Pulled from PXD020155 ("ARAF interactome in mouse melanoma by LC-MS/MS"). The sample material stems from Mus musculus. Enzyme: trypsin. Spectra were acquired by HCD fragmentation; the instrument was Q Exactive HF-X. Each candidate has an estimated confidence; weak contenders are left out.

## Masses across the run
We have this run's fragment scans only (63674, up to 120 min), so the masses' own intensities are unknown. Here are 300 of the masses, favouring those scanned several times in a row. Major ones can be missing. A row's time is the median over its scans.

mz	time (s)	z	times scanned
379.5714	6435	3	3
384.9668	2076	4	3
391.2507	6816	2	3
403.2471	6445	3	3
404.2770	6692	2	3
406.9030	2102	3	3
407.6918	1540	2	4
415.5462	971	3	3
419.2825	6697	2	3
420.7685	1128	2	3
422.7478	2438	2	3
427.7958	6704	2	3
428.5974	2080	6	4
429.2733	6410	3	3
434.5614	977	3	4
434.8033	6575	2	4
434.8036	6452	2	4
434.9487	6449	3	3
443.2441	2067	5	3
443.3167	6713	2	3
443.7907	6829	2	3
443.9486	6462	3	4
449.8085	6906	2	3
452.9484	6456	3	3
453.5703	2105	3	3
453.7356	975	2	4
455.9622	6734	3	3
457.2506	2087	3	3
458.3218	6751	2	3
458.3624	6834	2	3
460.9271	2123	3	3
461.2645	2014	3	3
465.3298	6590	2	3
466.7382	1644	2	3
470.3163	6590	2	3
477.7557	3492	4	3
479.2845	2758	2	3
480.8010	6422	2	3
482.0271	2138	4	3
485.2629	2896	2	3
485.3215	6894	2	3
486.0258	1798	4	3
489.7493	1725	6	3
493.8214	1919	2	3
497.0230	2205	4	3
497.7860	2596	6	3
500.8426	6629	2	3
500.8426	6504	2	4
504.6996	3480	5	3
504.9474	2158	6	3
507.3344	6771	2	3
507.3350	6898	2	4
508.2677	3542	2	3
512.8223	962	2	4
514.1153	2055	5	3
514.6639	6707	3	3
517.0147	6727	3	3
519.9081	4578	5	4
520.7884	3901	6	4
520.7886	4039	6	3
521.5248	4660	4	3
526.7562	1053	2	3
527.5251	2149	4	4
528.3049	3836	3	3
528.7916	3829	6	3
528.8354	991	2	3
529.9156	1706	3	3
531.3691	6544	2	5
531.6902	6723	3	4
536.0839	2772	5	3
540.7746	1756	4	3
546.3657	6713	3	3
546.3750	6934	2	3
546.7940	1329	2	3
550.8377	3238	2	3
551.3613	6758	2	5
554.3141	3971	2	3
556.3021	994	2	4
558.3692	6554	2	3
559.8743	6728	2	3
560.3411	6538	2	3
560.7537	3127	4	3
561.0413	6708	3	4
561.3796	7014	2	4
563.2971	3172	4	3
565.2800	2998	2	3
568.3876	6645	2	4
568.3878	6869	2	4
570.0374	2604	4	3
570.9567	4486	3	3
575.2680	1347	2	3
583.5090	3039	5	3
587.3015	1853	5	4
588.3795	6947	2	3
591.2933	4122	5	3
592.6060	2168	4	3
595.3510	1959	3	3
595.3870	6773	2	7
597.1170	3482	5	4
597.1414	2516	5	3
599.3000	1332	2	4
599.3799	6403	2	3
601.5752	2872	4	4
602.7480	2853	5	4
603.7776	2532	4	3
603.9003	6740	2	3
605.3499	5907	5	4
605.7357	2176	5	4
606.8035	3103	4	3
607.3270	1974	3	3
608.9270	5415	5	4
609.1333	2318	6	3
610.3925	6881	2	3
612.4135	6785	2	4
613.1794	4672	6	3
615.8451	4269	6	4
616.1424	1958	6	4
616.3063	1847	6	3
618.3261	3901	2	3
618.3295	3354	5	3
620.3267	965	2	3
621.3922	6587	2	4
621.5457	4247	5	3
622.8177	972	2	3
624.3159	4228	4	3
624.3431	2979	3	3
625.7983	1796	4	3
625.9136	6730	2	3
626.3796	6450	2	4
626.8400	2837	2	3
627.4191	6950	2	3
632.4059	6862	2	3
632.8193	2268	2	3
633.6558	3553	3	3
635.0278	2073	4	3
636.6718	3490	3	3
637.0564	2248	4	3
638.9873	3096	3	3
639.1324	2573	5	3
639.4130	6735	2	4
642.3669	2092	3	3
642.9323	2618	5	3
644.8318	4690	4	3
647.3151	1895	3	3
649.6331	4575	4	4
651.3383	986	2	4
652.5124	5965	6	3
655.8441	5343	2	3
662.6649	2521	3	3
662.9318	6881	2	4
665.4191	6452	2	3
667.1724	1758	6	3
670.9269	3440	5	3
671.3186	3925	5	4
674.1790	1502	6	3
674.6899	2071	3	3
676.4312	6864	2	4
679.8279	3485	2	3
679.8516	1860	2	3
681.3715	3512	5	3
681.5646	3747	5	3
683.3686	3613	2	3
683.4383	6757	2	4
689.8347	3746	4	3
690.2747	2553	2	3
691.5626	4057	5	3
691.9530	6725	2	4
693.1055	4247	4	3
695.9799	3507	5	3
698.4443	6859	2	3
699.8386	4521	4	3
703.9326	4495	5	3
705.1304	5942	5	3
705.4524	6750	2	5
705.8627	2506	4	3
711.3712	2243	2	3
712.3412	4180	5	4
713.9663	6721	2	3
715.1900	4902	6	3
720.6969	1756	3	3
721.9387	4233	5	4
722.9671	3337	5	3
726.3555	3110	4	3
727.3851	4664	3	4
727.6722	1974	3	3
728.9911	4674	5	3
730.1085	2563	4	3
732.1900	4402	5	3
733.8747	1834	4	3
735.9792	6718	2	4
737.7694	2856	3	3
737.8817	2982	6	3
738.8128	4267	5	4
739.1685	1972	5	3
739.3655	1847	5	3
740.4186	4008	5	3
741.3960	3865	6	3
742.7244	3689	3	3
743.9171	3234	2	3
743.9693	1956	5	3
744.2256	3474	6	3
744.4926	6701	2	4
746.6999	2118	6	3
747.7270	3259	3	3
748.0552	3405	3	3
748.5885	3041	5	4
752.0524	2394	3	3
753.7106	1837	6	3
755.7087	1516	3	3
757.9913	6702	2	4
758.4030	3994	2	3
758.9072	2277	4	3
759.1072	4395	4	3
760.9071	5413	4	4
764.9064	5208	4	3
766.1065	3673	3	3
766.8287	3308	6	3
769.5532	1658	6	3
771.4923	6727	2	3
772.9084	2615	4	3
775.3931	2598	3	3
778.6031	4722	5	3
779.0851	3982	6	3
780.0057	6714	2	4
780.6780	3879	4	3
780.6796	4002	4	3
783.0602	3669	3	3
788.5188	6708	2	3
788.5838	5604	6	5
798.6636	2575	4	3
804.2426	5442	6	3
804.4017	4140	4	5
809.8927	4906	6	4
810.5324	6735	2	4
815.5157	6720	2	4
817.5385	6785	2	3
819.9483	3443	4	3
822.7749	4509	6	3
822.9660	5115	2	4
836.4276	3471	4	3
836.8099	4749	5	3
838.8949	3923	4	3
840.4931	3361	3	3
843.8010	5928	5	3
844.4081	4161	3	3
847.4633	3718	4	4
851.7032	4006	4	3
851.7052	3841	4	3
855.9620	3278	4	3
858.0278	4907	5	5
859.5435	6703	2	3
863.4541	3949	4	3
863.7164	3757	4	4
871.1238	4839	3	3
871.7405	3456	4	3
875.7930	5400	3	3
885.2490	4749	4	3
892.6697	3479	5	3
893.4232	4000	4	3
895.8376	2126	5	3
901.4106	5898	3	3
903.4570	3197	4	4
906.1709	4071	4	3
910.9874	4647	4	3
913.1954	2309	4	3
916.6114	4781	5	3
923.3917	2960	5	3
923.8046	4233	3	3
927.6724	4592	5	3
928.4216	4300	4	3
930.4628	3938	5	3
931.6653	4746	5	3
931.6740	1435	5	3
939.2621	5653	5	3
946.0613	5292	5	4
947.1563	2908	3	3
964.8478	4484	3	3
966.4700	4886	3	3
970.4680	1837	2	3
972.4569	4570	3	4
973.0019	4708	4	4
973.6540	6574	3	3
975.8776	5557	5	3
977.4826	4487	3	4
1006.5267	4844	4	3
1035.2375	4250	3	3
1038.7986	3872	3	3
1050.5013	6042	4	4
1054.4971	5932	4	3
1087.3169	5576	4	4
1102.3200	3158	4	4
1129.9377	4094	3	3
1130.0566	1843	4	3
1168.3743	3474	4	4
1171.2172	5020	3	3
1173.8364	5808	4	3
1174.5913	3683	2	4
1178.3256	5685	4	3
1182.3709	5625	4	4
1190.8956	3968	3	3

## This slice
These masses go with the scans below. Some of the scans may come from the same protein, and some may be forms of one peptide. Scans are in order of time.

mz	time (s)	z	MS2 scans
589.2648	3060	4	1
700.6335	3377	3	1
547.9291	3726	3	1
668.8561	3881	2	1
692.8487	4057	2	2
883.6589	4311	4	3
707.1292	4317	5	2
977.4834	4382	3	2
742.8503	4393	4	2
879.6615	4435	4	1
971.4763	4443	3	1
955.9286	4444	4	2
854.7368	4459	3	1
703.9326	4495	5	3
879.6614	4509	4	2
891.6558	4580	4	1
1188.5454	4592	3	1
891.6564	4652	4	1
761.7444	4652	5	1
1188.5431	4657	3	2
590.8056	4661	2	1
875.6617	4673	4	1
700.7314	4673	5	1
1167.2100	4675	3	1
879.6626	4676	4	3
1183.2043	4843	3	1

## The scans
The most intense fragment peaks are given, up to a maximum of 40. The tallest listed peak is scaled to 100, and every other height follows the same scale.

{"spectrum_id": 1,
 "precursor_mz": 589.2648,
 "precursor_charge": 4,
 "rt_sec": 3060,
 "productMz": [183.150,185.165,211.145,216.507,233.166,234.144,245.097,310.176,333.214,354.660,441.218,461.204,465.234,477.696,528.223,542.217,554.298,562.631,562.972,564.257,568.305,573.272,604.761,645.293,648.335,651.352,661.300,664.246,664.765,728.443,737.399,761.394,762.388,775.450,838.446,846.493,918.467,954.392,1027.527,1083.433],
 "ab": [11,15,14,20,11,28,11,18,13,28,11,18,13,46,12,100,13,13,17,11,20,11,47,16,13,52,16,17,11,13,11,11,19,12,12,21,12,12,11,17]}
Peak assignments: y(2) +YK 310.176; y(3) +M 441.218; y(4) +L 554.298; y(5) +P 651.352; y(8) +FTQ 1027.527; b(4) 465.234; b(6)++ +NE 354.660; b(8) +MD 954.392; b(8)++ 477.696; b(9) +E 1083.433; b(9)++ 542.217; y(6)-NH3 762.388; PL-CO internal 183.150; PL internal 211.145; PM[Oxidation] internal 245.097
Likeliest peptide: RNGHNEMDEPM[Oxidation]FTQPLMYK - high
Likely interfering peptide: M[Oxidation]FGRHFEATDILVSK [z=3] - y(2) 234.144; y(3) 333.214; b(5) 645.293; y(7) 775.450; y(8) 846.493

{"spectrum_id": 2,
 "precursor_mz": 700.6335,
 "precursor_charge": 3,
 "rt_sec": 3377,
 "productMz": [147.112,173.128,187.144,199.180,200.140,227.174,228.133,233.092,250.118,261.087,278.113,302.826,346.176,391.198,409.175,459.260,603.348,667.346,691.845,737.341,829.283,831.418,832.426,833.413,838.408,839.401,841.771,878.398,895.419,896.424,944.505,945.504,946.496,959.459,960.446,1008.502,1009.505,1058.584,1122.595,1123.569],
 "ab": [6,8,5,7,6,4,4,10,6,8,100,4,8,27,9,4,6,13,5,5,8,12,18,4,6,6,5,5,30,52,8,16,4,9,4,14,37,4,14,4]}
Peak assignments: y(1) +K 147.112; y(5) 667.346; b(7) 829.283; y(5)-CH4SO 603.348
Likeliest peptide: GHNEM[Oxidation]DEPMFTQPLM[Oxidation]YK - low; or GHNEMDEPM[Oxidation]FTQPLM[Oxidation]YK - very low
Localization is not certain.
Likely interfering peptide: YNILGTNTIM[Oxidation]DK [z=2] - b(2) 278.113; b(3) 391.198; y(3) 409.175; y(8) 895.419; y(9) 1008.502

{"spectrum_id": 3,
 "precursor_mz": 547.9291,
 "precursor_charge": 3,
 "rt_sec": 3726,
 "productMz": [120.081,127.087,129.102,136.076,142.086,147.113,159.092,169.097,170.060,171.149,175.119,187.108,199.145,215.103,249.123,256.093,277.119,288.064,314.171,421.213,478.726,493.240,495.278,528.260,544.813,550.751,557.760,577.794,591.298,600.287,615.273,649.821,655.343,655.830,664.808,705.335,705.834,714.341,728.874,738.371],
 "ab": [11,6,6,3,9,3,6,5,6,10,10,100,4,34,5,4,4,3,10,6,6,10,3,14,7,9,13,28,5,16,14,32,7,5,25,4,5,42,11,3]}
Peak assignments: y(1) +R 175.119; y(6)++ 557.760; y(7)++ +D 615.273; y(8)++ +V 664.808; y(9)++ +V 714.341; b(2) +DV 215.103; b(3) +V 314.171; y(9)-H2O++ 705.335; y(9)-NH3++ 705.834; a(2) 187.108; VV-CO internal 171.149; VV internal 199.145; Y immonium 136.076
Likeliest peptide: DVVVDLVC[Glutathione]YRR - medium

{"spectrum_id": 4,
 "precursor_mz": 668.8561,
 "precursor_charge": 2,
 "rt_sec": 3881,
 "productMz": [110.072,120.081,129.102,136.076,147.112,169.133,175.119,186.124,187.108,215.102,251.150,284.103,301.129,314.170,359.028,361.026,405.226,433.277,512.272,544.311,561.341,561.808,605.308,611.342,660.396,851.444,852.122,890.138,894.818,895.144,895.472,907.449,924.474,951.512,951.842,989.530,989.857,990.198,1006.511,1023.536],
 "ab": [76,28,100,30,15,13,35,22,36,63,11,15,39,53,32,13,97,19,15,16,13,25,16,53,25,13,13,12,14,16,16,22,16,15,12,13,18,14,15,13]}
Peak assignments: y(1) +R 175.119; y(6)++ 405.226; y(7) +D 924.474; y(8) +V 1023.536; y(8)++ 512.272; y(9)++ +V 561.808; y(10)++ +V 611.342; b(2) +DV 215.102; b(3) +V 314.170; y(7)-NH3 907.449; a(2) 187.108; Y immonium 136.076
Likeliest peptide: DVVVDLVCYRR - high

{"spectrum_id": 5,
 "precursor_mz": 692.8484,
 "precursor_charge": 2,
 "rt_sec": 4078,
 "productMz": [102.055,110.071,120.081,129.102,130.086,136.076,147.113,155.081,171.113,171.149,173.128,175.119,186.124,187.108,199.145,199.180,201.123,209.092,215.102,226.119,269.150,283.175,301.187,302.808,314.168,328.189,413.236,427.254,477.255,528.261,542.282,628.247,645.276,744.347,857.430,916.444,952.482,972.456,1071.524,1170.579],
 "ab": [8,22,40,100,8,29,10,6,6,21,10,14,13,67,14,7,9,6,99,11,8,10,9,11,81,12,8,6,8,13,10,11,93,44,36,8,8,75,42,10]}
Compared with scan 4, the neutral mass is about 47.98 Da heavier. Recurring here: that scan's b(2), b(3) and y(1). Shifted by that mass: that scan's y(7) to 972.456, y(8) to 1071.524.
Peak assignments: y(1) +R 175.119; y(4) +C[Trioxidation]YR 645.276; y(5) +V 744.347; y(6) +L 857.430; y(7) +D 972.456; y(8) +V 1071.524; b(2) +DV 215.102; b(3) +V 314.168; b(4) +V 413.236; b(5) +D 528.261; y(3)-NH3 477.255; y(4)-NH3 628.247; a(2) 187.108; VV-CO internal 171.149; VV internal 199.145; VDL internal 328.189; VVDL internal 427.254; Y immonium 136.076
Likeliest peptide: DVVVDLVC[Trioxidation]YRR - fairly high

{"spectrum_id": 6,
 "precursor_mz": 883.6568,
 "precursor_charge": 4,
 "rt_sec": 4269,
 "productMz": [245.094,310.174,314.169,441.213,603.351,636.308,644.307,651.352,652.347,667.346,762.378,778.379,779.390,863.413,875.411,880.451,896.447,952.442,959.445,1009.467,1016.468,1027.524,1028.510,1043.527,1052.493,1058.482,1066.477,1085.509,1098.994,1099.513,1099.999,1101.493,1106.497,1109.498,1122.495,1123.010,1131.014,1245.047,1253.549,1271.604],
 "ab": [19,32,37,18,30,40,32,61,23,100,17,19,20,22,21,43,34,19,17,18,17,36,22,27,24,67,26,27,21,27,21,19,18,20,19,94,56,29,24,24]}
Compared with scan 1, this peptide measures about 1177.57 Da heavier. Shared peaks include that scan's y(2), y(3), y(5) and y(8). Shifted by that mass, divided by the ion's charge: that scan's b(8)++ to 1066.477 (b(18)++ here), b(9)++ to 1131.014 (b(19)++ here).
Peak assignments: y(2) +YK 310.174; y(3) +M 441.213; y(5) +PL 651.352; y(7) +TQ 880.451; y(8) +F 1027.524; y(10) +PM[Oxidation] 1271.604; y(10)++ 636.308; y(27)+++ 1106.497; b(3) +DVV 314.169; b(18)++ 1066.477; b(19)++ +E 1131.014; y(6)-NH3 762.378; y(7)-NH3 863.413; b(19)-NH3++ 1122.495
Likeliest peptide: DVVVDLVCYRRNGHNEM[Oxidation]DEPM[Oxidation]FTQPLMYK - medium; or DVVVDLVCYRRNGHNEM[Oxidation]DEPMFTQPLM[Oxidation]YK - very low
Localization is not certain.

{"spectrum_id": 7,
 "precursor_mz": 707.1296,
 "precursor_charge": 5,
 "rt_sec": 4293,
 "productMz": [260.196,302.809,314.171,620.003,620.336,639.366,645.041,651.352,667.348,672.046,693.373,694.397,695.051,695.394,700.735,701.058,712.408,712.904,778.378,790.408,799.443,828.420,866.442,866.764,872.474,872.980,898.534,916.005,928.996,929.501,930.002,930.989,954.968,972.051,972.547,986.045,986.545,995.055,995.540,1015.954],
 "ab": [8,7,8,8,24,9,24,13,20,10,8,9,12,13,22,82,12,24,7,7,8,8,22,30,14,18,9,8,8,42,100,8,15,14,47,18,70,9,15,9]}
Peak assignments: y(5) 667.348; b(3) +DVV 314.171; y(6)-NH3 778.378
Likeliest peptide: DVVVDLVCYRRNGHNEMDEPM[Oxidation]FTQPLM[Oxidation]YK - very low; or DVVVDLVCYRRNGHNEM[Oxidation]DEPMFTQPLM[Oxidation]YK - very low; or DVVVDLVCYRRNGHNEM[Oxidation]DEPM[Oxidation]FTQPLMYK - very low
Localization is not certain.

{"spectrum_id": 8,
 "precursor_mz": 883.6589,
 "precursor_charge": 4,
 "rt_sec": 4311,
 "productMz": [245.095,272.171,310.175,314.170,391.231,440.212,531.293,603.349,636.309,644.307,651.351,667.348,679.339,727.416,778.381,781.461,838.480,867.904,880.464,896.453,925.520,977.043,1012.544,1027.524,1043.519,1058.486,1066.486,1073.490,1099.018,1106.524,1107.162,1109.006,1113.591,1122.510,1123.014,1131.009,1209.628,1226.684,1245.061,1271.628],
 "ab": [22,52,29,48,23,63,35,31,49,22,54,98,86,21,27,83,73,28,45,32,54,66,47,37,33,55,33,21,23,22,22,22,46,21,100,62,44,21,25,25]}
Against scan 1, this peptide measures about 1177.58 Da heavier. Shared peaks include scan 1's y(2). Moved by the same mass, divided by the ion's charge: that scan's b(8)++ to 1066.486 (b(18)++ here), b(9)++ to 1131.009 (b(19)++ here).
Peak assignments: y(2) +YK 310.175; y(5) +PLM[Oxidation] 667.348; y(7) +TQ 896.453; y(8) +F 1043.519; y(10) +PM 1271.628; y(10)++ 636.309; y(26)+++ 1073.490; y(27)+++ +V 1106.524; b(3) +DVV 314.170; b(18)++ 1066.486; b(19)++ +E 1131.009; b(21)++ +PM 1245.061; y(5)-CH4SO 603.349; y(6)-NH3 778.381; y(7)-NH3++ 440.212; b(19)-NH3++ 1122.510
Likeliest peptide: DVVVDLVCYRRNGHNEM[Oxidation]DEPMFTQPLM[Oxidation]YK - medium; or DVVVDLVCYRRNGHNEMDEPM[Oxidation]FTQPLM[Oxidation]YK - very low
Localization is not certain.

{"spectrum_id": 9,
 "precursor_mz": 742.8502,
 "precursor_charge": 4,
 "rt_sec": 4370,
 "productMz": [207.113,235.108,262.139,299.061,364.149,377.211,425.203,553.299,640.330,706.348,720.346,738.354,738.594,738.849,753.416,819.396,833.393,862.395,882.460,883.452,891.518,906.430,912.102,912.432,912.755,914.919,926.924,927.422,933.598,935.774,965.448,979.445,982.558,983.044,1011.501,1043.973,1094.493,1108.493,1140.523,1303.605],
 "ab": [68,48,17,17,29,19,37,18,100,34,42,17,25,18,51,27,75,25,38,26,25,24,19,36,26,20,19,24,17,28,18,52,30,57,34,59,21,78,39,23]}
Peak assignments: y(2) +DK 262.139; y(3) +Y 425.203; y(4) +K 553.299; y(5) +S 640.330; y(6) +I 753.416; y(6)++ 377.211; y(7) +E 882.460; y(8) +E 1011.501; y(10) +YE 1303.605; y(23)+++ 912.102; y(24)+++ +A 935.774; b(2) +YA 235.108; b(3) +E 364.149; a(2) 207.113; parent-H2O++++ 738.354; parent-NH3++++ 738.594; parent-NH3++++ M+1 738.849; y(23)+++ M+1 912.432
Likeliest peptide: YAELLVSQGVVNQPEYEEEISKYDK and a calcium ion in place of two protons (+37.947 Da), position not fixed by the fragments - fairly high

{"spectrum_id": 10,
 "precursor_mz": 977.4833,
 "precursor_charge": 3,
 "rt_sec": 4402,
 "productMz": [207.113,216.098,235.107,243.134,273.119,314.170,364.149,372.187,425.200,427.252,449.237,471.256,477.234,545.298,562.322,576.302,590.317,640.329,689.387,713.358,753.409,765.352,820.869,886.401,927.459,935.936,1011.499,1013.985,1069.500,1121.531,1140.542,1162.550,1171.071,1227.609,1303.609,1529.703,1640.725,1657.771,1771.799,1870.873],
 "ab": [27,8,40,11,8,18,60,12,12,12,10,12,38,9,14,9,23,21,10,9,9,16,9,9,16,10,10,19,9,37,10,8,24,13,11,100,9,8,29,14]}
Compared with scan 9, the neutral mass is about 37.94 Da lighter. The peaks in common include that scan's b(2), b(3), y(3), y(5), y(6), y(8) and y(10).
Peak assignments: y(3) +YDK 425.200; y(5) +SK 640.329; y(6) +I 753.409; y(8) +EE 1011.499; y(9) +E 1140.542; y(10) +Y 1303.609; y(12) +PE 1529.703; y(12)++ 765.352; y(13) +Q 1657.771; y(14) +N 1771.799; y(14)++ 886.401; y(15) +V 1870.873; y(15)++ 935.936; y(17)++ +GV 1013.985; y(19)++ +SQ 1121.531; y(20)++ +V 1171.071; y(21)++ +L 1227.609; b(2) +YA 235.107; b(3) +E 364.149; b(4) +L 477.234; b(5) +L 590.317; b(6) +V 689.387; y(13)-NH3 1640.725; y(13)-NH3++ 820.869; y(18)-NH3++ 1069.500; y(20)-NH3++ 1162.550; a(2) 207.113; a(4) 449.237; a(5) 562.322; SQ internal 216.098; EL internal 243.134; SQG internal 273.119; AEL internal 314.170; VSQG internal 372.187; AELL internal 427.252
Likeliest peptide: YAELLVSQGVVNQPEYEEEISKYDK - high

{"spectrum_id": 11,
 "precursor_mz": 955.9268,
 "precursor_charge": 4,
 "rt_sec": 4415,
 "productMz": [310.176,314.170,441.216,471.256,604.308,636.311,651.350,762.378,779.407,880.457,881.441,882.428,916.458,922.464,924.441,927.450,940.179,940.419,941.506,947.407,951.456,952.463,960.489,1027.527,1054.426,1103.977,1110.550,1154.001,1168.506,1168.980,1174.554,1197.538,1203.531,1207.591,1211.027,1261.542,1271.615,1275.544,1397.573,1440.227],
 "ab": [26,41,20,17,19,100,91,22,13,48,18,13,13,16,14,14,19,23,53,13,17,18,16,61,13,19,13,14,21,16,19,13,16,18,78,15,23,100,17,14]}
Peak assignments: y(2) +YK 310.176; y(3) +M 441.216; y(5) +PL 651.350; y(6) +Q 779.407; y(7) +T 880.457; y(8) +F 1027.527; y(9) +M[Oxidation] 1174.554; y(10) +P 1271.615; y(10)++ 636.311; b(3) +DVV 314.170; b(18)++ 1211.027; b(19)++ +E 1275.544; b(21)++ +PM[Oxidation] 1397.573; y(6)-NH3 762.378; y(10)-CH4SO++ 604.308; y(19)-H2O++ 1168.506
Likeliest peptide: DVVVDLVC[Glutathione]YRRNGHNEMDEPM[Oxidation]FTQPLMYK - very low; or DVVVDLVC[Glutathione]YRRNGHNEMDEP[Oxidation]MFTQPLMYK - very low
Localization is not certain.

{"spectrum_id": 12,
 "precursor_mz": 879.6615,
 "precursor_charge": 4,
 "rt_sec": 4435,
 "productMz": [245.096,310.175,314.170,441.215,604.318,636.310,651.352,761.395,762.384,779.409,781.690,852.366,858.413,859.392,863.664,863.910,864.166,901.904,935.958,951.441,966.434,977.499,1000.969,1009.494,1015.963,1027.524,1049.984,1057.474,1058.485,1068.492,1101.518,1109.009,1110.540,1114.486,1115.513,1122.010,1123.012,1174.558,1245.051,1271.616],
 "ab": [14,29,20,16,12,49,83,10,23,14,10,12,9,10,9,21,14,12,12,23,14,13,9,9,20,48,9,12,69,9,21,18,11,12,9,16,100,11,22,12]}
Compared with scan 1, this peptide measures about 1161.59 Da heavier. Recurring here: that scan's y(2), y(3), y(5) and y(8). Moved by the same mass, divided by the ion's charge: scan 1's b(8)++ to 1058.485 (b(18)++ here), b(9)++ to 1123.012 (b(19)++ here).
Peak assignments: y(2) +YK 310.175; y(3) +M 441.215; y(5) +PL 651.352; y(6) +Q 779.409; y(8) +FT 1027.524; y(9) +M[Oxidation] 1174.558; y(10) +P 1271.616; y(10)++ 636.310; b(3) +DVV 314.170; b(17)++ 1000.969; b(18)++ +D 1058.485; b(19)++ +E 1123.012; b(21)++ +PM[Oxidation] 1245.051; y(6)-NH3 762.384; b(19)-NH3++ 1114.486; parent-CH4SO++++ 863.664; PM[Oxidation] internal 245.096; parent-CH4SO++++ M+1 863.910; parent-CH4SO++++ M+2 864.166
Likeliest peptide: DVVVDLVCYRRNGHNEMDEPM[Oxidation]FTQPLMYK - fairly high

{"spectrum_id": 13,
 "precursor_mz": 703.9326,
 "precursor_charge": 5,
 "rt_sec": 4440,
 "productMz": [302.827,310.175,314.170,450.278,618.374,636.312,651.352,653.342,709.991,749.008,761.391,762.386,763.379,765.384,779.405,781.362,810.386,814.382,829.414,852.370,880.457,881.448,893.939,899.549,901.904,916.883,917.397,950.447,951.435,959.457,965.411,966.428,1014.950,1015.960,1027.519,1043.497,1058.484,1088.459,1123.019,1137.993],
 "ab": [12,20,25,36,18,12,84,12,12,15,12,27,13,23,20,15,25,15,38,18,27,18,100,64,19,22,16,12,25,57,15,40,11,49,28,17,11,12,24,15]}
The same neutral mass as scan 12, at another charge and at about the same time. Shared peaks include scan 12's b(3), b(18)++, b(19)++, y(2), y(5), y(6), y(8) and y(10)++.
Peak assignments: y(2) +YK 310.175; y(5) +PLM 651.352; y(6) +Q 779.405; y(7) +T 880.457; y(8) +F 1027.519; y(10)++ +PM[Oxidation] 636.312; b(3) +DVV 314.170; b(18)++ 1058.484; b(19)++ +E 1123.019; b(19)+++ 749.008; b(20)+++ +P 781.362; y(6)-NH3 762.386
Likeliest peptide: DVVVDLVCYRRNGHNEMDEPM[Oxidation]FTQPLMYK - fairly high

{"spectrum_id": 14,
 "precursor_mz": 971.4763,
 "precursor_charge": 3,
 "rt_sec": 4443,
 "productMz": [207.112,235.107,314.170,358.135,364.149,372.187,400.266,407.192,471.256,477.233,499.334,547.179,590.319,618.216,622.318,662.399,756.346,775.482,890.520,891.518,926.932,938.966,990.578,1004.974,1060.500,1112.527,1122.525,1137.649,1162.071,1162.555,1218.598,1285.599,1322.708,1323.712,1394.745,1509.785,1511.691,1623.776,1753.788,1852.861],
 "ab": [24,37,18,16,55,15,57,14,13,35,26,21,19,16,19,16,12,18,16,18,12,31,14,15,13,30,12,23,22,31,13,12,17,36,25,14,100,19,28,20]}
Compared with scan 10, this peptide measures about 18.02 Da lighter. Shared peaks include scan 10's b(2), b(3), b(4) and b(5). Moved by the same mass, divided by the ion's charge: scan 10's y(5) to 622.318, y(9) to 1122.525, y(10) to 1285.599, y(12) to 1511.691, y(12)++ to 756.346.
Peak assignments: y(3) +YD[Dehydrated]K 407.192; y(5) +SK 622.318; y(9) 1122.525; y(10) +Y 1285.599; y(12) +PE 1511.691; y(12)++ 756.346; y(14) +NQ 1753.788; y(15) +V 1852.861; y(15)++ 926.932; y(17)++ +GV 1004.974; y(19)++ +SQ 1112.527; y(20)++ +V 1162.071; y(21)++ +L 1218.598; b(2) +YA 235.107; b(3) +E 364.149; b(4) +L 477.233; b(5) +L 590.319; y(18)-NH3++ 1060.500; a(2) 207.112; AEL internal 314.170; VSQG internal 372.187
Likeliest peptide: YAELLVSQGVVNQPEYEEEISKYD[Dehydrated]K - fairly high

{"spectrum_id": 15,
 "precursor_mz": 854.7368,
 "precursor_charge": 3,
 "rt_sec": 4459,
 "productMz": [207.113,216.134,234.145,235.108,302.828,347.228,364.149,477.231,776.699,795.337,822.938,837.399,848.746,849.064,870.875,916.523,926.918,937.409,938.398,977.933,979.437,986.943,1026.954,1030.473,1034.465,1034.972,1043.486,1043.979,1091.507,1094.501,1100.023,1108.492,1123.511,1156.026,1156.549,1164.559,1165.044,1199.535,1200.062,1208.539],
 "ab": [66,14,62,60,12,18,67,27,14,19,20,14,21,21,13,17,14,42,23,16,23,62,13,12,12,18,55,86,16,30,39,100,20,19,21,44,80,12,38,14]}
Peak assignments: y(2) +SK 234.145; y(3) +I 347.228; y(16)++ 937.409; y(17)++ +V 986.943; y(18)++ +L 1043.486; y(19)++ +L 1100.023; y(20)+++ +E 776.699; y(21)++ +A 1200.062; b(2) +YA 235.108; b(3) +E 364.149; b(4) +L 477.231; y(2)-H2O 216.134; y(17)-H2O++ 977.933; y(18)-NH3++ 1034.972; y(19)-NH3++ 1091.507; y(20)-NH3++ 1156.026; a(2) 207.113; parent-NH3+++ 849.064; y(18)++ M+1 1043.979
Likeliest peptide: YAELLVSQGVVNQPEYEEEISK plus a calcium ion in place of two protons (+37.947 Da), site not determined - low

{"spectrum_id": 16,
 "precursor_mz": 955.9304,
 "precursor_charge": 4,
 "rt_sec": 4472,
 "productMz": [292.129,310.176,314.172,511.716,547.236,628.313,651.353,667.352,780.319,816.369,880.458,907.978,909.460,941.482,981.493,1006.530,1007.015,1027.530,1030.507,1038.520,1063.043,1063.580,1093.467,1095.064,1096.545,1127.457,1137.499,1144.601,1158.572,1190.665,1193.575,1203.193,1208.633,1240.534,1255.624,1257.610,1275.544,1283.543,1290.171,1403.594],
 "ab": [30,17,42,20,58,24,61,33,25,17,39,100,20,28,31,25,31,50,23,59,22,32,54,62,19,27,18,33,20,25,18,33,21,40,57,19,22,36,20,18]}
Peak assignments: y(2) +YK 310.176; y(5) +PLM 651.353; y(7) +TQ 880.458; y(8) +F 1027.530; y(9) +M 1158.572; y(10) +P 1255.624; y(10)++ 628.313; b(3) +DVV 314.172; b(19)++ 1283.543
Likeliest peptide: DVVVDLVC[Glutathione]YRRNGHNEM[Oxidation]DEPMFTQPLMYK - very low

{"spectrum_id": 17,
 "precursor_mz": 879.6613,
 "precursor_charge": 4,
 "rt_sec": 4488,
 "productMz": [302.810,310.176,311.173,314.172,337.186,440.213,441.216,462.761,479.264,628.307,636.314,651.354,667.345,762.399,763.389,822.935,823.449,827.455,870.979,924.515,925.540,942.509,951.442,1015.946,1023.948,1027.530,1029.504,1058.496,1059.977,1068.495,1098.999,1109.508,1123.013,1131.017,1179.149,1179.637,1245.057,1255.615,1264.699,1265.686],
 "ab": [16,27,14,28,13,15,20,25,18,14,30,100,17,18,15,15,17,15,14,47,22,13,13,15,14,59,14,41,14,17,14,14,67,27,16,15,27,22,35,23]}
The same precursor as scan 12. Shared peaks include scan 12's b(18)++, b(19)++, b(21)++, y(2), y(3), y(5), y(8) and y(10)++.
Peak assignments: y(2) +YK 310.176; y(3) +M 441.216; y(5) +PL 651.354; y(8) +FTQ 1027.530; y(10)++ +PM[Oxidation] 636.314; b(3) +DVV 314.172; b(18)++ 1058.496; b(19)++ +E 1123.013; b(21)++ +PM[Oxidation] 1245.057
Likeliest peptide: DVVVDLVCYRRNGHNEMDEPM[Oxidation]FTQPLMYK - fairly high; or DVVVDLVCYRRNGHNEM[Oxidation]DEPMFTQPLMYK - very low
Localization is not certain.

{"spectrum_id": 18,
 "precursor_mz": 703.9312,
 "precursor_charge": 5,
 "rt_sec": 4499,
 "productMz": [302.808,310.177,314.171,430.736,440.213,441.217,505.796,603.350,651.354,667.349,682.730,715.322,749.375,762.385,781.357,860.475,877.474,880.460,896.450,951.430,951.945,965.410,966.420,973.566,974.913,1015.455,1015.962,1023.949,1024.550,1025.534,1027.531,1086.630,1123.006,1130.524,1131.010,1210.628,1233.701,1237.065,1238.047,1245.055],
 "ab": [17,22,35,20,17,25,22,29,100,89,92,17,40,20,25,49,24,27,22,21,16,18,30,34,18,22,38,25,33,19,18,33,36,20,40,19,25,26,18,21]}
Same neutral mass as scan 12, in a different charge state. A modification may sit on another residue here, which would move the fragments between the two sites. Shared peaks include scan 12's b(3), b(21)++, y(2), y(3), y(5) and y(8).
Peak assignments: y(2) +YK 310.177; y(3) +M 441.217; y(5) +PL 651.354; y(7) +TQ 880.460; y(8) +F 1027.531; b(3) +DVV 314.171; b(19)++ 1131.010; b(21)++ +PM 1245.055; y(6)-NH3 762.385
Likeliest peptide: DVVVDLVCYRRNGHNEM[Oxidation]DEPMFTQPLMYK - low; or DVVVDLVCYRRNGHNEMDEPM[Oxidation]FTQPLMYK - very low
Localization is not certain.

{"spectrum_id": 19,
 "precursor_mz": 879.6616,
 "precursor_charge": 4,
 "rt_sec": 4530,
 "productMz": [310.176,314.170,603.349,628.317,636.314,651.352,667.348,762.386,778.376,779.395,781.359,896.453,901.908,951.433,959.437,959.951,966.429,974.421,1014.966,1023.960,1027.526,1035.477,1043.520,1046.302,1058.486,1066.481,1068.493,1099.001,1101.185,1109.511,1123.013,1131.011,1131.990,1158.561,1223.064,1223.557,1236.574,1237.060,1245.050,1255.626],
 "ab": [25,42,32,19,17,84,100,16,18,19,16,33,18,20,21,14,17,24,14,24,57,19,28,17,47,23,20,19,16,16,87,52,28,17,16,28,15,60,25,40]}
Same precursor as scan 12, but 2 min later. A modification may sit on another residue here, which would move the fragments between the two sites. The peaks in common include scan 12's b(3), b(21)++, y(2), y(5) and y(8).
Peak assignments: y(2) +YK 310.176; y(5) +PLM 651.352; y(8) +FTQ 1027.526; y(9) +M 1158.561; y(10) +P 1255.626; y(10)++ 628.317; y(27)+++ 1101.185; b(3) +DVV 314.170; b(18)++ 1066.481; b(19)++ +E 1131.011; b(21)++ +PM 1245.050; y(6)-NH3 762.386
Likeliest peptide: DVVVDLVCYRRNGHNEM[Oxidation]DEPMFTQPLMYK - medium; or DVVVDLVCYRRNGHNEMDEPMFTQPLM[Oxidation]YK - very low
Localization is not certain.

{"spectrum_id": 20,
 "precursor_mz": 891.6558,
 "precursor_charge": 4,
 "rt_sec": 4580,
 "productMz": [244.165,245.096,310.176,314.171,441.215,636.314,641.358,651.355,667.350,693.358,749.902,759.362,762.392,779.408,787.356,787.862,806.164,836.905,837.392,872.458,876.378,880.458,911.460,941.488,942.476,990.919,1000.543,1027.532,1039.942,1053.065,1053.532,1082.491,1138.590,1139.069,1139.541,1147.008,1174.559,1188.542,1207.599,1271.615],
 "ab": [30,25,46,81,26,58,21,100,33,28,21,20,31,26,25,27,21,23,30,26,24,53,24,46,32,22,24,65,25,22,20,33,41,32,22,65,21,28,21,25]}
Peak assignments: y(2) +YK 310.176; y(3) +M 441.215; y(5) +PL 651.355; y(6) +Q 779.408; y(7) +T 880.458; y(8) +F 1027.532; y(9) +M[Oxidation] 1174.559; y(10) +P 1271.615; y(10)++ 636.314; y(20)+++ 837.392; b(3) +DVV 314.171; b(6) +VDL 641.358; b(18)++ 1082.491; b(19)++ +E 1147.008; y(6)-NH3 762.392; parent+++ 1188.542; PM[Oxidation] internal 245.096
Likeliest peptide: DVVVDLVC[Trioxidation]YRRNGHNEMDEPM[Oxidation]FTQPLMYK - very low

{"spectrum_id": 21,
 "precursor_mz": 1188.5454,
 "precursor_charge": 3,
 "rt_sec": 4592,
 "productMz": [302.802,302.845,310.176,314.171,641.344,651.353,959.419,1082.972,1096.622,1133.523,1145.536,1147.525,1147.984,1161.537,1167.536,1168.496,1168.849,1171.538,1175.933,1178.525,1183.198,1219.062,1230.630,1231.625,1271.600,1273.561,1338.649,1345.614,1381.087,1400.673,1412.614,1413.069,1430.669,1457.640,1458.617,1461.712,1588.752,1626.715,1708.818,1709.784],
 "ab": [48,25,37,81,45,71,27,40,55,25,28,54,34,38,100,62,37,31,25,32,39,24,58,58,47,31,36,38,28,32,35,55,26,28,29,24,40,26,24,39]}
Peak assignments: y(2) +YK 310.176; y(5) +PLM 651.353; y(10) 1271.600; y(11) +E 1400.673; y(22)++ 1412.614; b(3) +DVV 314.171; b(6) +VDL 641.344; y(19)-H2O++ 1168.496
Likeliest peptide: DVVVDLVC[Trioxidation]YRRNGHNEMDEPM[Oxidation]FTQPLMYK - very low

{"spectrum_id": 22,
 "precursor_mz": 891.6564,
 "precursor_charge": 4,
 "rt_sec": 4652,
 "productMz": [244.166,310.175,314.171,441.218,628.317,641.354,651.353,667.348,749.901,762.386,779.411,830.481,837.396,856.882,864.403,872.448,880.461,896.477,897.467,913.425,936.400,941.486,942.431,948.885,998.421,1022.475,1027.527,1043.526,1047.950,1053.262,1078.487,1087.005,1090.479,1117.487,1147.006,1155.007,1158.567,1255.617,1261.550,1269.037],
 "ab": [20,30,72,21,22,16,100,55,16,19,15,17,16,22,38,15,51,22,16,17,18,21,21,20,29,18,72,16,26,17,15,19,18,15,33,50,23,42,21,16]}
Peak assignments: y(2) +YK 310.175; y(3) +M 441.218; y(5) +PL 651.353; y(6) +Q 779.411; y(7) +T 880.461; y(8) +F 1027.527; y(9) +M 1158.567; y(10) +P 1255.617; y(10)++ 628.317; y(20)+++ 837.396; b(3) +DVV 314.171; b(6) +VDL 641.354; b(18)++ 1090.479; b(19)++ +E 1155.007; b(21)++ +PM 1269.037; y(6)-NH3 762.386; y(15)-H2O++ 936.400
Likeliest peptide: DVVVDLVC[Trioxidation]YRRNGHNEM[Oxidation]DEPMFTQPLMYK - very low

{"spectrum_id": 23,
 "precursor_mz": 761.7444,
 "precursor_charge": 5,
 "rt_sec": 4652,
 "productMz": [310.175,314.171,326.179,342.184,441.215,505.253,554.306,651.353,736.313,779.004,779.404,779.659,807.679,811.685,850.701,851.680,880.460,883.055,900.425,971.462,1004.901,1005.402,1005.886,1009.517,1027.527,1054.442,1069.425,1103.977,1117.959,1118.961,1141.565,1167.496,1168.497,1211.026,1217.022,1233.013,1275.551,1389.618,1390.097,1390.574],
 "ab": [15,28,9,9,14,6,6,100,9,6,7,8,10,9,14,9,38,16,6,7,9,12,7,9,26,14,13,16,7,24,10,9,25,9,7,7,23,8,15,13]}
Peak assignments: y(2) +YK 310.175; y(3) +M 441.215; y(4) +L 554.306; y(5) +P 651.353; y(5)++ 326.179; y(6) +Q 779.404; y(7) +T 880.460; y(8) +F 1027.527; b(3) +DVV 314.171; b(18)++ 1211.026; b(18)+++ 807.679; b(19)++ +E 1275.551; b(19)+++ 850.701; b(20)+++ +P 883.055; b(21)++ +M 1389.618; y(8)-H2O 1009.517; y(8)-H2O++ 505.253; PLM internal 342.184
Likeliest peptide: DVVVDLVC[Glutathione]YRRNGHNEMDEPMFTQPLMYK - very low

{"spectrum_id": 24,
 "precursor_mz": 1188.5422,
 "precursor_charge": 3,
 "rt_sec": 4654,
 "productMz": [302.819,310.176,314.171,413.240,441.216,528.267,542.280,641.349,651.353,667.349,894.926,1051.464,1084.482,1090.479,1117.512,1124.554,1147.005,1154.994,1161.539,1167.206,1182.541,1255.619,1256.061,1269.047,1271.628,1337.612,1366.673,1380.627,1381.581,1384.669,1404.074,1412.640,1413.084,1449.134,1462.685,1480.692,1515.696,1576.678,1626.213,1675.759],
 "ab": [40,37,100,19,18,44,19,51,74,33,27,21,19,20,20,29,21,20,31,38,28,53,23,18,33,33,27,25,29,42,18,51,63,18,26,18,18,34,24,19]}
Peak assignments: y(2) +YK 310.176; y(3) +M 441.216; y(5) +PL 651.353; y(10) 1255.619; y(11) +E 1384.669; b(3) +DVV 314.171; b(4) +V 413.240; b(5) +D 528.267; b(6) +L 641.349; b(11) 1366.673; b(15)++ 894.926; b(18)++ +EM[Oxidation]D 1090.479; b(19)++ +E 1154.994; b(21)++ +PM 1269.047; y(22)-NH3++ 1404.074; parent-CH4SO+++ 1167.206; parent-H2O+++ 1182.541
Likeliest peptide: DVVVDLVC[Trioxidation]YRRNGHNEM[Oxidation]DEPMFTQPLMYK - very low

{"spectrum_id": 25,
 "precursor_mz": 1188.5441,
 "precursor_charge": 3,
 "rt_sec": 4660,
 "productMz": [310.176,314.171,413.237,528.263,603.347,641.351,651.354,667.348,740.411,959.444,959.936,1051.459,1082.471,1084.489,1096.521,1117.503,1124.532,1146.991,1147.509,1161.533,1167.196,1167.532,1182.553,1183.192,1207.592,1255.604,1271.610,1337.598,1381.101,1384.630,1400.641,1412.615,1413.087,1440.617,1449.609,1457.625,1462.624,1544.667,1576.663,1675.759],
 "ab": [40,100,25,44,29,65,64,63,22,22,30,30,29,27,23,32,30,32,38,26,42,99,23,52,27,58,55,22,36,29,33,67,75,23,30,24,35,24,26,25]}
Peak assignments: y(2) +YK 310.176; y(5) +PLM 651.354; y(10) 1271.610; y(11) +E 1400.641; y(22)++ 1412.615; b(3) +DVV 314.171; b(4) +V 413.237; b(5) +D 528.263; b(6) +L 641.351; b(7) +V 740.411; b(16)++ 959.444; b(18)++ +MD 1082.471; b(19)++ +E 1146.991; parent-CH4SO+++ 1167.196; parent-H2O+++ 1182.553; parent-CH4SO+++ M+1 1167.532
Likeliest peptide: DVVVDLVC[Trioxidation]YRRNGHNEMDEPM[Oxidation]FTQPLMYK - very low; or DVVVDLVC[Trioxidation]YRRNGHNEMDEPMFTQPLM[Oxidation]YK - very low
Localization is not certain.

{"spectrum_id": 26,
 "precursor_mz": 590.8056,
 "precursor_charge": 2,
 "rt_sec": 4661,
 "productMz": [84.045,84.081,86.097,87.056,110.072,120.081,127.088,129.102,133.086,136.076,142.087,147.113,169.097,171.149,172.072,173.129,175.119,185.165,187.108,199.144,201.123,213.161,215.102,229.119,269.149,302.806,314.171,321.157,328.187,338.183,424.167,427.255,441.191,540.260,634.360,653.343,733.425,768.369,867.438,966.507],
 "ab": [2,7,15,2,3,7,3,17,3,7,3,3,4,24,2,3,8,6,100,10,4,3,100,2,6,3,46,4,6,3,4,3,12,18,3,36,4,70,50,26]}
Against scan 4, this peptide measures about 156.10 Da lighter. Shared peaks include that scan's b(2), b(3) and y(1). Moved by the same mass: that scan's y(7) to 768.369 (y(6) here), y(8) to 867.438 (y(7) here).
Peak assignments: y(1) +R 175.119; y(2) +Y 338.183; y(3) +C 441.191; y(4) +V 540.260; y(5) +L 653.343; y(6) +D 768.369; y(7) +V 867.438; y(8) +V 966.507; b(2) +DV 215.102; b(3) +V 314.171; y(2)-NH3 321.157; y(3)-NH3 424.167; a(2) 187.108; VV-CO internal 171.149; LV-CO internal 185.165; VV internal 199.144; DL-CO internal 201.123; LV internal 213.161; DL internal 229.119; VDL internal 328.187; VVDL internal 427.255; L/I immonium 86.097; Y immonium 136.076
Likeliest peptide: DVVVDLVCYR - high

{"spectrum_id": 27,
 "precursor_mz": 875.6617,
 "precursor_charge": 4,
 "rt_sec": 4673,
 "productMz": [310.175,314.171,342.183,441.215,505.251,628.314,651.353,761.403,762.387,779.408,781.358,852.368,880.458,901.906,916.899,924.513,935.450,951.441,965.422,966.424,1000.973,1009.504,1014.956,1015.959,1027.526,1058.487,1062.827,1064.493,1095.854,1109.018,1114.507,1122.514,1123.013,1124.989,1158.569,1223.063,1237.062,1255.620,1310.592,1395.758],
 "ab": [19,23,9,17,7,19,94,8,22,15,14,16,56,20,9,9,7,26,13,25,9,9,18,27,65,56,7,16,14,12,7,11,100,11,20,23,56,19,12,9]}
Relative to scan 17, the neutral mass is about 16.00 Da lighter. The peaks in common include that scan's b(3), b(18)++, b(19)++, y(2), y(3), y(5) and y(8). Shifted by that mass, divided by the ion's charge: scan 17's b(21)++ to 1237.062, y(10)++ to 628.314.
Peak assignments: y(2) +YK 310.175; y(3) +M 441.215; y(5) +PL 651.353; y(6) +Q 779.408; y(7) +T 880.458; y(8) +F 1027.526; y(9) +M 1158.569; y(10) +P 1255.620; y(10)++ 628.314; y(26)+++ 1062.827; y(27)+++ +V 1095.854; b(3) +DVV 314.171; b(16)++ 935.450; b(17)++ +M 1000.973; b(18)++ +D 1058.487; b(19)++ +E 1123.013; b(20)+++ +P 781.358; b(21)++ +M 1237.062; b(22)++ +F 1310.592; y(6)-NH3 762.387; PLM internal 342.183; PLMY internal 505.251
Likeliest peptide: DVVVDLVCYRRNGHNEMDEPMFTQPLMYK - fairly high

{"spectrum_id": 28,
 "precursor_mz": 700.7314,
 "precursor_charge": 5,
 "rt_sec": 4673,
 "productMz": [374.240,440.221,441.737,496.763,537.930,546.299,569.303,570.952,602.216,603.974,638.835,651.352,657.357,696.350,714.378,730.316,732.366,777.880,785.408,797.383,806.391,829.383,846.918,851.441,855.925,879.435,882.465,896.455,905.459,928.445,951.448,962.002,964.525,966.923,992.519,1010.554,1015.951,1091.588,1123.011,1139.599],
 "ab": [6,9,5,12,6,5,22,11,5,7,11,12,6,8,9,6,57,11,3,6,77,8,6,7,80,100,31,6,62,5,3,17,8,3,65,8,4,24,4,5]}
Peak assignments: y(5) 651.352; b(19)++ 1123.011
Likeliest peptide: DVVVDLVCYRRNGHNEMDEPMFTQPLMYK - low

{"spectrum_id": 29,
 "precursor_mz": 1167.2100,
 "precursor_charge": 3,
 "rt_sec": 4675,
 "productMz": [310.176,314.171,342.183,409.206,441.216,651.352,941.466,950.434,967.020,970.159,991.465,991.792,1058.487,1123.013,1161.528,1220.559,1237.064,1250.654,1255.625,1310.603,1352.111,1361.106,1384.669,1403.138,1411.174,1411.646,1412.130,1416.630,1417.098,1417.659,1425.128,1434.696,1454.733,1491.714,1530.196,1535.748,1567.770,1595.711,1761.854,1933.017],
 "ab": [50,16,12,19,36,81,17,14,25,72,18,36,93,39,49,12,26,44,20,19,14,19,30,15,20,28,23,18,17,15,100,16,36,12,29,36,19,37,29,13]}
Same neutral mass as scan 27, at another charge and at about the same time. Shared peaks include scan 27's b(18)++, b(19)++, b(21)++, b(22)++, y(2), y(3), y(5) and y(10).
Peak assignments: y(2) +YK 310.176; y(3) +M 441.216; y(5) +PL 651.352; y(10) 1255.625; y(11) +E 1384.669; b(3) +DVV 314.171; b(18)++ 1058.487; b(19)++ +E 1123.013; b(21)++ +PM 1237.064; b(22)++ +F 1310.603; b(23)++ +T 1361.106; b(24)++ +Q 1425.128; b(26)++ +PL 1530.196; b(27)++ +M 1595.711; b(23)-H2O++ 1352.111; b(24)-NH3++ 1416.630; parent-NH3+++ 1161.528; PLM internal 342.183
Likeliest peptide: DVVVDLVCYRRNGHNEMDEPMFTQPLMYK - fairly high

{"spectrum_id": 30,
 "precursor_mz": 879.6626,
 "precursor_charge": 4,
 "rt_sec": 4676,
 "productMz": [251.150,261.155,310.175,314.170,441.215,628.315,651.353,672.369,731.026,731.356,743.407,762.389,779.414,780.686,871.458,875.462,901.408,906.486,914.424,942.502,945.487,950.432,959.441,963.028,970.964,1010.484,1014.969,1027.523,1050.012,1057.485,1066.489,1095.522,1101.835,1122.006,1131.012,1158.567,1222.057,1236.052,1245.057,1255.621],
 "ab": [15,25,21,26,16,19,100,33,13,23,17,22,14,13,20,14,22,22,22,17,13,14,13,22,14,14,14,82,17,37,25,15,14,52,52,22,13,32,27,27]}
Same precursor as scan 12, but 4 min later. A modification may sit on another residue here, which would move the fragments between the two sites. Recurring here: scan 12's b(3), b(21)++, y(2), y(3), y(5), y(6) and y(8).
Peak assignments: y(2) +YK 310.175; y(3) +M 441.215; y(5) +PL 651.353; y(6) +Q 779.414; y(8) +FT 1027.523; y(9) +M 1158.567; y(10) +P 1255.621; y(10)++ 628.315; b(3) +DVV 314.170; b(18)++ 1066.489; b(19)++ +E 1131.012; b(21)++ +PM 1245.057; y(6)-NH3 762.389; b(18)-H2O++ 1057.485; b(19)-H2O++ 1122.006; b(21)-H2O++ 1236.052
Likeliest peptide: DVVVDLVCYRRNGHNEM[Oxidation]DEPMFTQPLMYK - fairly high

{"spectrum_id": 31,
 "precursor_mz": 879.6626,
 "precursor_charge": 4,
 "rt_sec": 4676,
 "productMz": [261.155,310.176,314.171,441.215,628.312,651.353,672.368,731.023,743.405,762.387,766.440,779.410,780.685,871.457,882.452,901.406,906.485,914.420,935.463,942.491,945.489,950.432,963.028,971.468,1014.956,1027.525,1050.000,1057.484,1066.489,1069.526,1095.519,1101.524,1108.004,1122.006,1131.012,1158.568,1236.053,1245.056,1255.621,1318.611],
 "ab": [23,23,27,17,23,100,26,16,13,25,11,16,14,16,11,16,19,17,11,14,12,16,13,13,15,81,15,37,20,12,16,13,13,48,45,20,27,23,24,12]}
The same precursor as scan 30 and at about the same time. Shared peaks include that scan's y(2), y(3), y(5), y(6), y(8), y(9), y(10) and y(10)++.
Peak assignments: y(2) +YK 310.176; y(3) +M 441.215; y(5) +PL 651.353; y(6) +Q 779.410; y(8) +FT 1027.525; y(9) +M 1158.568; y(10) +P 1255.621; y(10)++ 628.312; b(3) +DVV 314.171; b(16)++ 935.463; b(18)++ +M[Oxidation]D 1066.489; b(19)++ +E 1131.012; b(21)++ +PM 1245.056; y(6)-NH3 762.387; b(18)-H2O++ 1057.484; b(19)-H2O++ 1122.006; b(21)-H2O++ 1236.053
Likeliest peptide: DVVVDLVCYRRNGHNEM[Oxidation]DEPMFTQPLMYK - fairly high

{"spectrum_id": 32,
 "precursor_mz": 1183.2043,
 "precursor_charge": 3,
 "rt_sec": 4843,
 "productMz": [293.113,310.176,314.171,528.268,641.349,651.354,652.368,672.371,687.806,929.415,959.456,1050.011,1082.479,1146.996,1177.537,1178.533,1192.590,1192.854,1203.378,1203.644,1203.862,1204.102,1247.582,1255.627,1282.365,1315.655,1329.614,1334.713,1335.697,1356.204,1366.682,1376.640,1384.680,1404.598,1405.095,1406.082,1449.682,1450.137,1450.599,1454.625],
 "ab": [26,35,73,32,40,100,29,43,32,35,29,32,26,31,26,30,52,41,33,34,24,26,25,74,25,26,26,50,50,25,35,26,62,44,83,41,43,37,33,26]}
Peak assignments: y(2) +YK 310.176; y(5) +PLM 651.354; y(10) 1255.627; y(11) +E 1384.680; y(20)++ 1247.582; y(22)++ +C[Trioxidation]Y 1404.598; b(3) +DVV 314.171; b(5) +VD 528.268; b(6) +L 641.349; b(11) 1366.682; b(16)++ 959.456; b(18)++ +MD 1082.479; b(19)++ +E 1146.996; b(10)-H2O 1192.590; parent-NH3+++ 1177.537; y(22)++ M+1 1405.095
Likeliest peptide: DVVVDLVC[Trioxidation]YRRNGHNEMDEPMFTQPLMYK - very low

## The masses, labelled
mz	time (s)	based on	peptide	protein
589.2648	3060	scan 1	RNGHNEMDEPM[Oxidation]FTQPLMYK	Ogdh
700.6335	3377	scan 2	GHNEM[Oxidation]DEPMFTQPLM[Oxidation]YK (uncertain)	Ogdh, if the peptide is right
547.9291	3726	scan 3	DVVVDLVC[Glutathione]YRR (uncertain)	Ogdh, if the peptide is right
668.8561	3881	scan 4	DVVVDLVCYRR	Ogdh
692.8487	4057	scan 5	DVVVDLVC[Trioxidation]YRR	Ogdh
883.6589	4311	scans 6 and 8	DVVVDLVCYRRNGHNEM[Oxidation]DEPM[Oxidation]FTQPLMYK (site uncertain)	Ogdh
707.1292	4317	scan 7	DVVVDLVCYRRNGHNEMDEPM[Oxidation]FTQPLM[Oxidation]YK (only a guess)	Ogdh, if the peptide is right
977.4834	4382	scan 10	YAELLVSQGVVNQPEYEEEISKYDK	Ogdh
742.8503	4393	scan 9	YAELLVSQGVVNQPEYEEEISKYDK and a calcium ion in place of two protons (+37.947 Da), position not fixed by the fragments	Ogdh
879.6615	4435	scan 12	DVVVDLVCYRRNGHNEMDEPM[Oxidation]FTQPLMYK	Ogdh
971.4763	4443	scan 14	YAELLVSQGVVNQPEYEEEISKYD[Dehydrated]K	Ogdh
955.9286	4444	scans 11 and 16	DVVVDLVC[Glutathione]YRRNGHNEM[Oxidation]DEPMFTQPLMYK (only a guess)	Ogdh, if the peptide is right
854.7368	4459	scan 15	YAELLVSQGVVNQPEYEEEISK, carrying a calcium ion in place of two protons (+37.947 Da) at an undetermined site (only a guess)	Ogdh, if the peptide is right
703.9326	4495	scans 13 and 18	DVVVDLVCYRRNGHNEMDEPM[Oxidation]FTQPLMYK	Ogdh
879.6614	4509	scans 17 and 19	DVVVDLVCYRRNGHNEMDEPM[Oxidation]FTQPLMYK (site uncertain)	Ogdh
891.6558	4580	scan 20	DVVVDLVC[Trioxidation]YRRNGHNEMDEPM[Oxidation]FTQPLMYK (only a guess)	Ogdh, if the peptide is right
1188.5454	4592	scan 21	DVVVDLVC[Trioxidation]YRRNGHNEMDEPM[Oxidation]FTQPLMYK (only a guess)	Ogdh, if the peptide is right
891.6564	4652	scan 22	DVVVDLVC[Trioxidation]YRRNGHNEM[Oxidation]DEPMFTQPLMYK (only a guess)	Ogdh, if the peptide is right
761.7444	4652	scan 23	DVVVDLVC[Glutathione]YRRNGHNEMDEPMFTQPLMYK (only a guess)	Ogdh, if the peptide is right
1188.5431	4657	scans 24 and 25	DVVVDLVC[Trioxidation]YRRNGHNEM[Oxidation]DEPMFTQPLMYK (only a guess)	Ogdh, if the peptide is right
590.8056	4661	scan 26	DVVVDLVCYR	Ogdh
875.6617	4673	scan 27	DVVVDLVCYRRNGHNEMDEPMFTQPLMYK	Ogdh
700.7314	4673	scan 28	DVVVDLVCYRRNGHNEMDEPMFTQPLMYK (uncertain)	Ogdh, if the peptide is right
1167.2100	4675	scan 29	DVVVDLVCYRRNGHNEMDEPMFTQPLMYK	Ogdh
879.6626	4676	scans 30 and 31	DVVVDLVCYRRNGHNEM[Oxidation]DEPMFTQPLMYK	Ogdh
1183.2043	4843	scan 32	DVVVDLVC[Trioxidation]YRRNGHNEMDEPMFTQPLMYK (only a guess)	Ogdh, if the peptide is right

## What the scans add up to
- Scans 1, 4, 5, 6, 8, 9, 10, 12, 13, 14, 17, 18, 19, 26, 27, 29, 30 and 31: 5 peptides of 2-oxoglutarate dehydrogenase complex component E1 (Ogdh, Q60597). These scans cover residues 500-528 and 540-564 of its 1023 residues. Scans 2, 3, 7, 11, 15, 16, 20, 21, 22, 23, 24, 25, 28 and 32 may belong here too.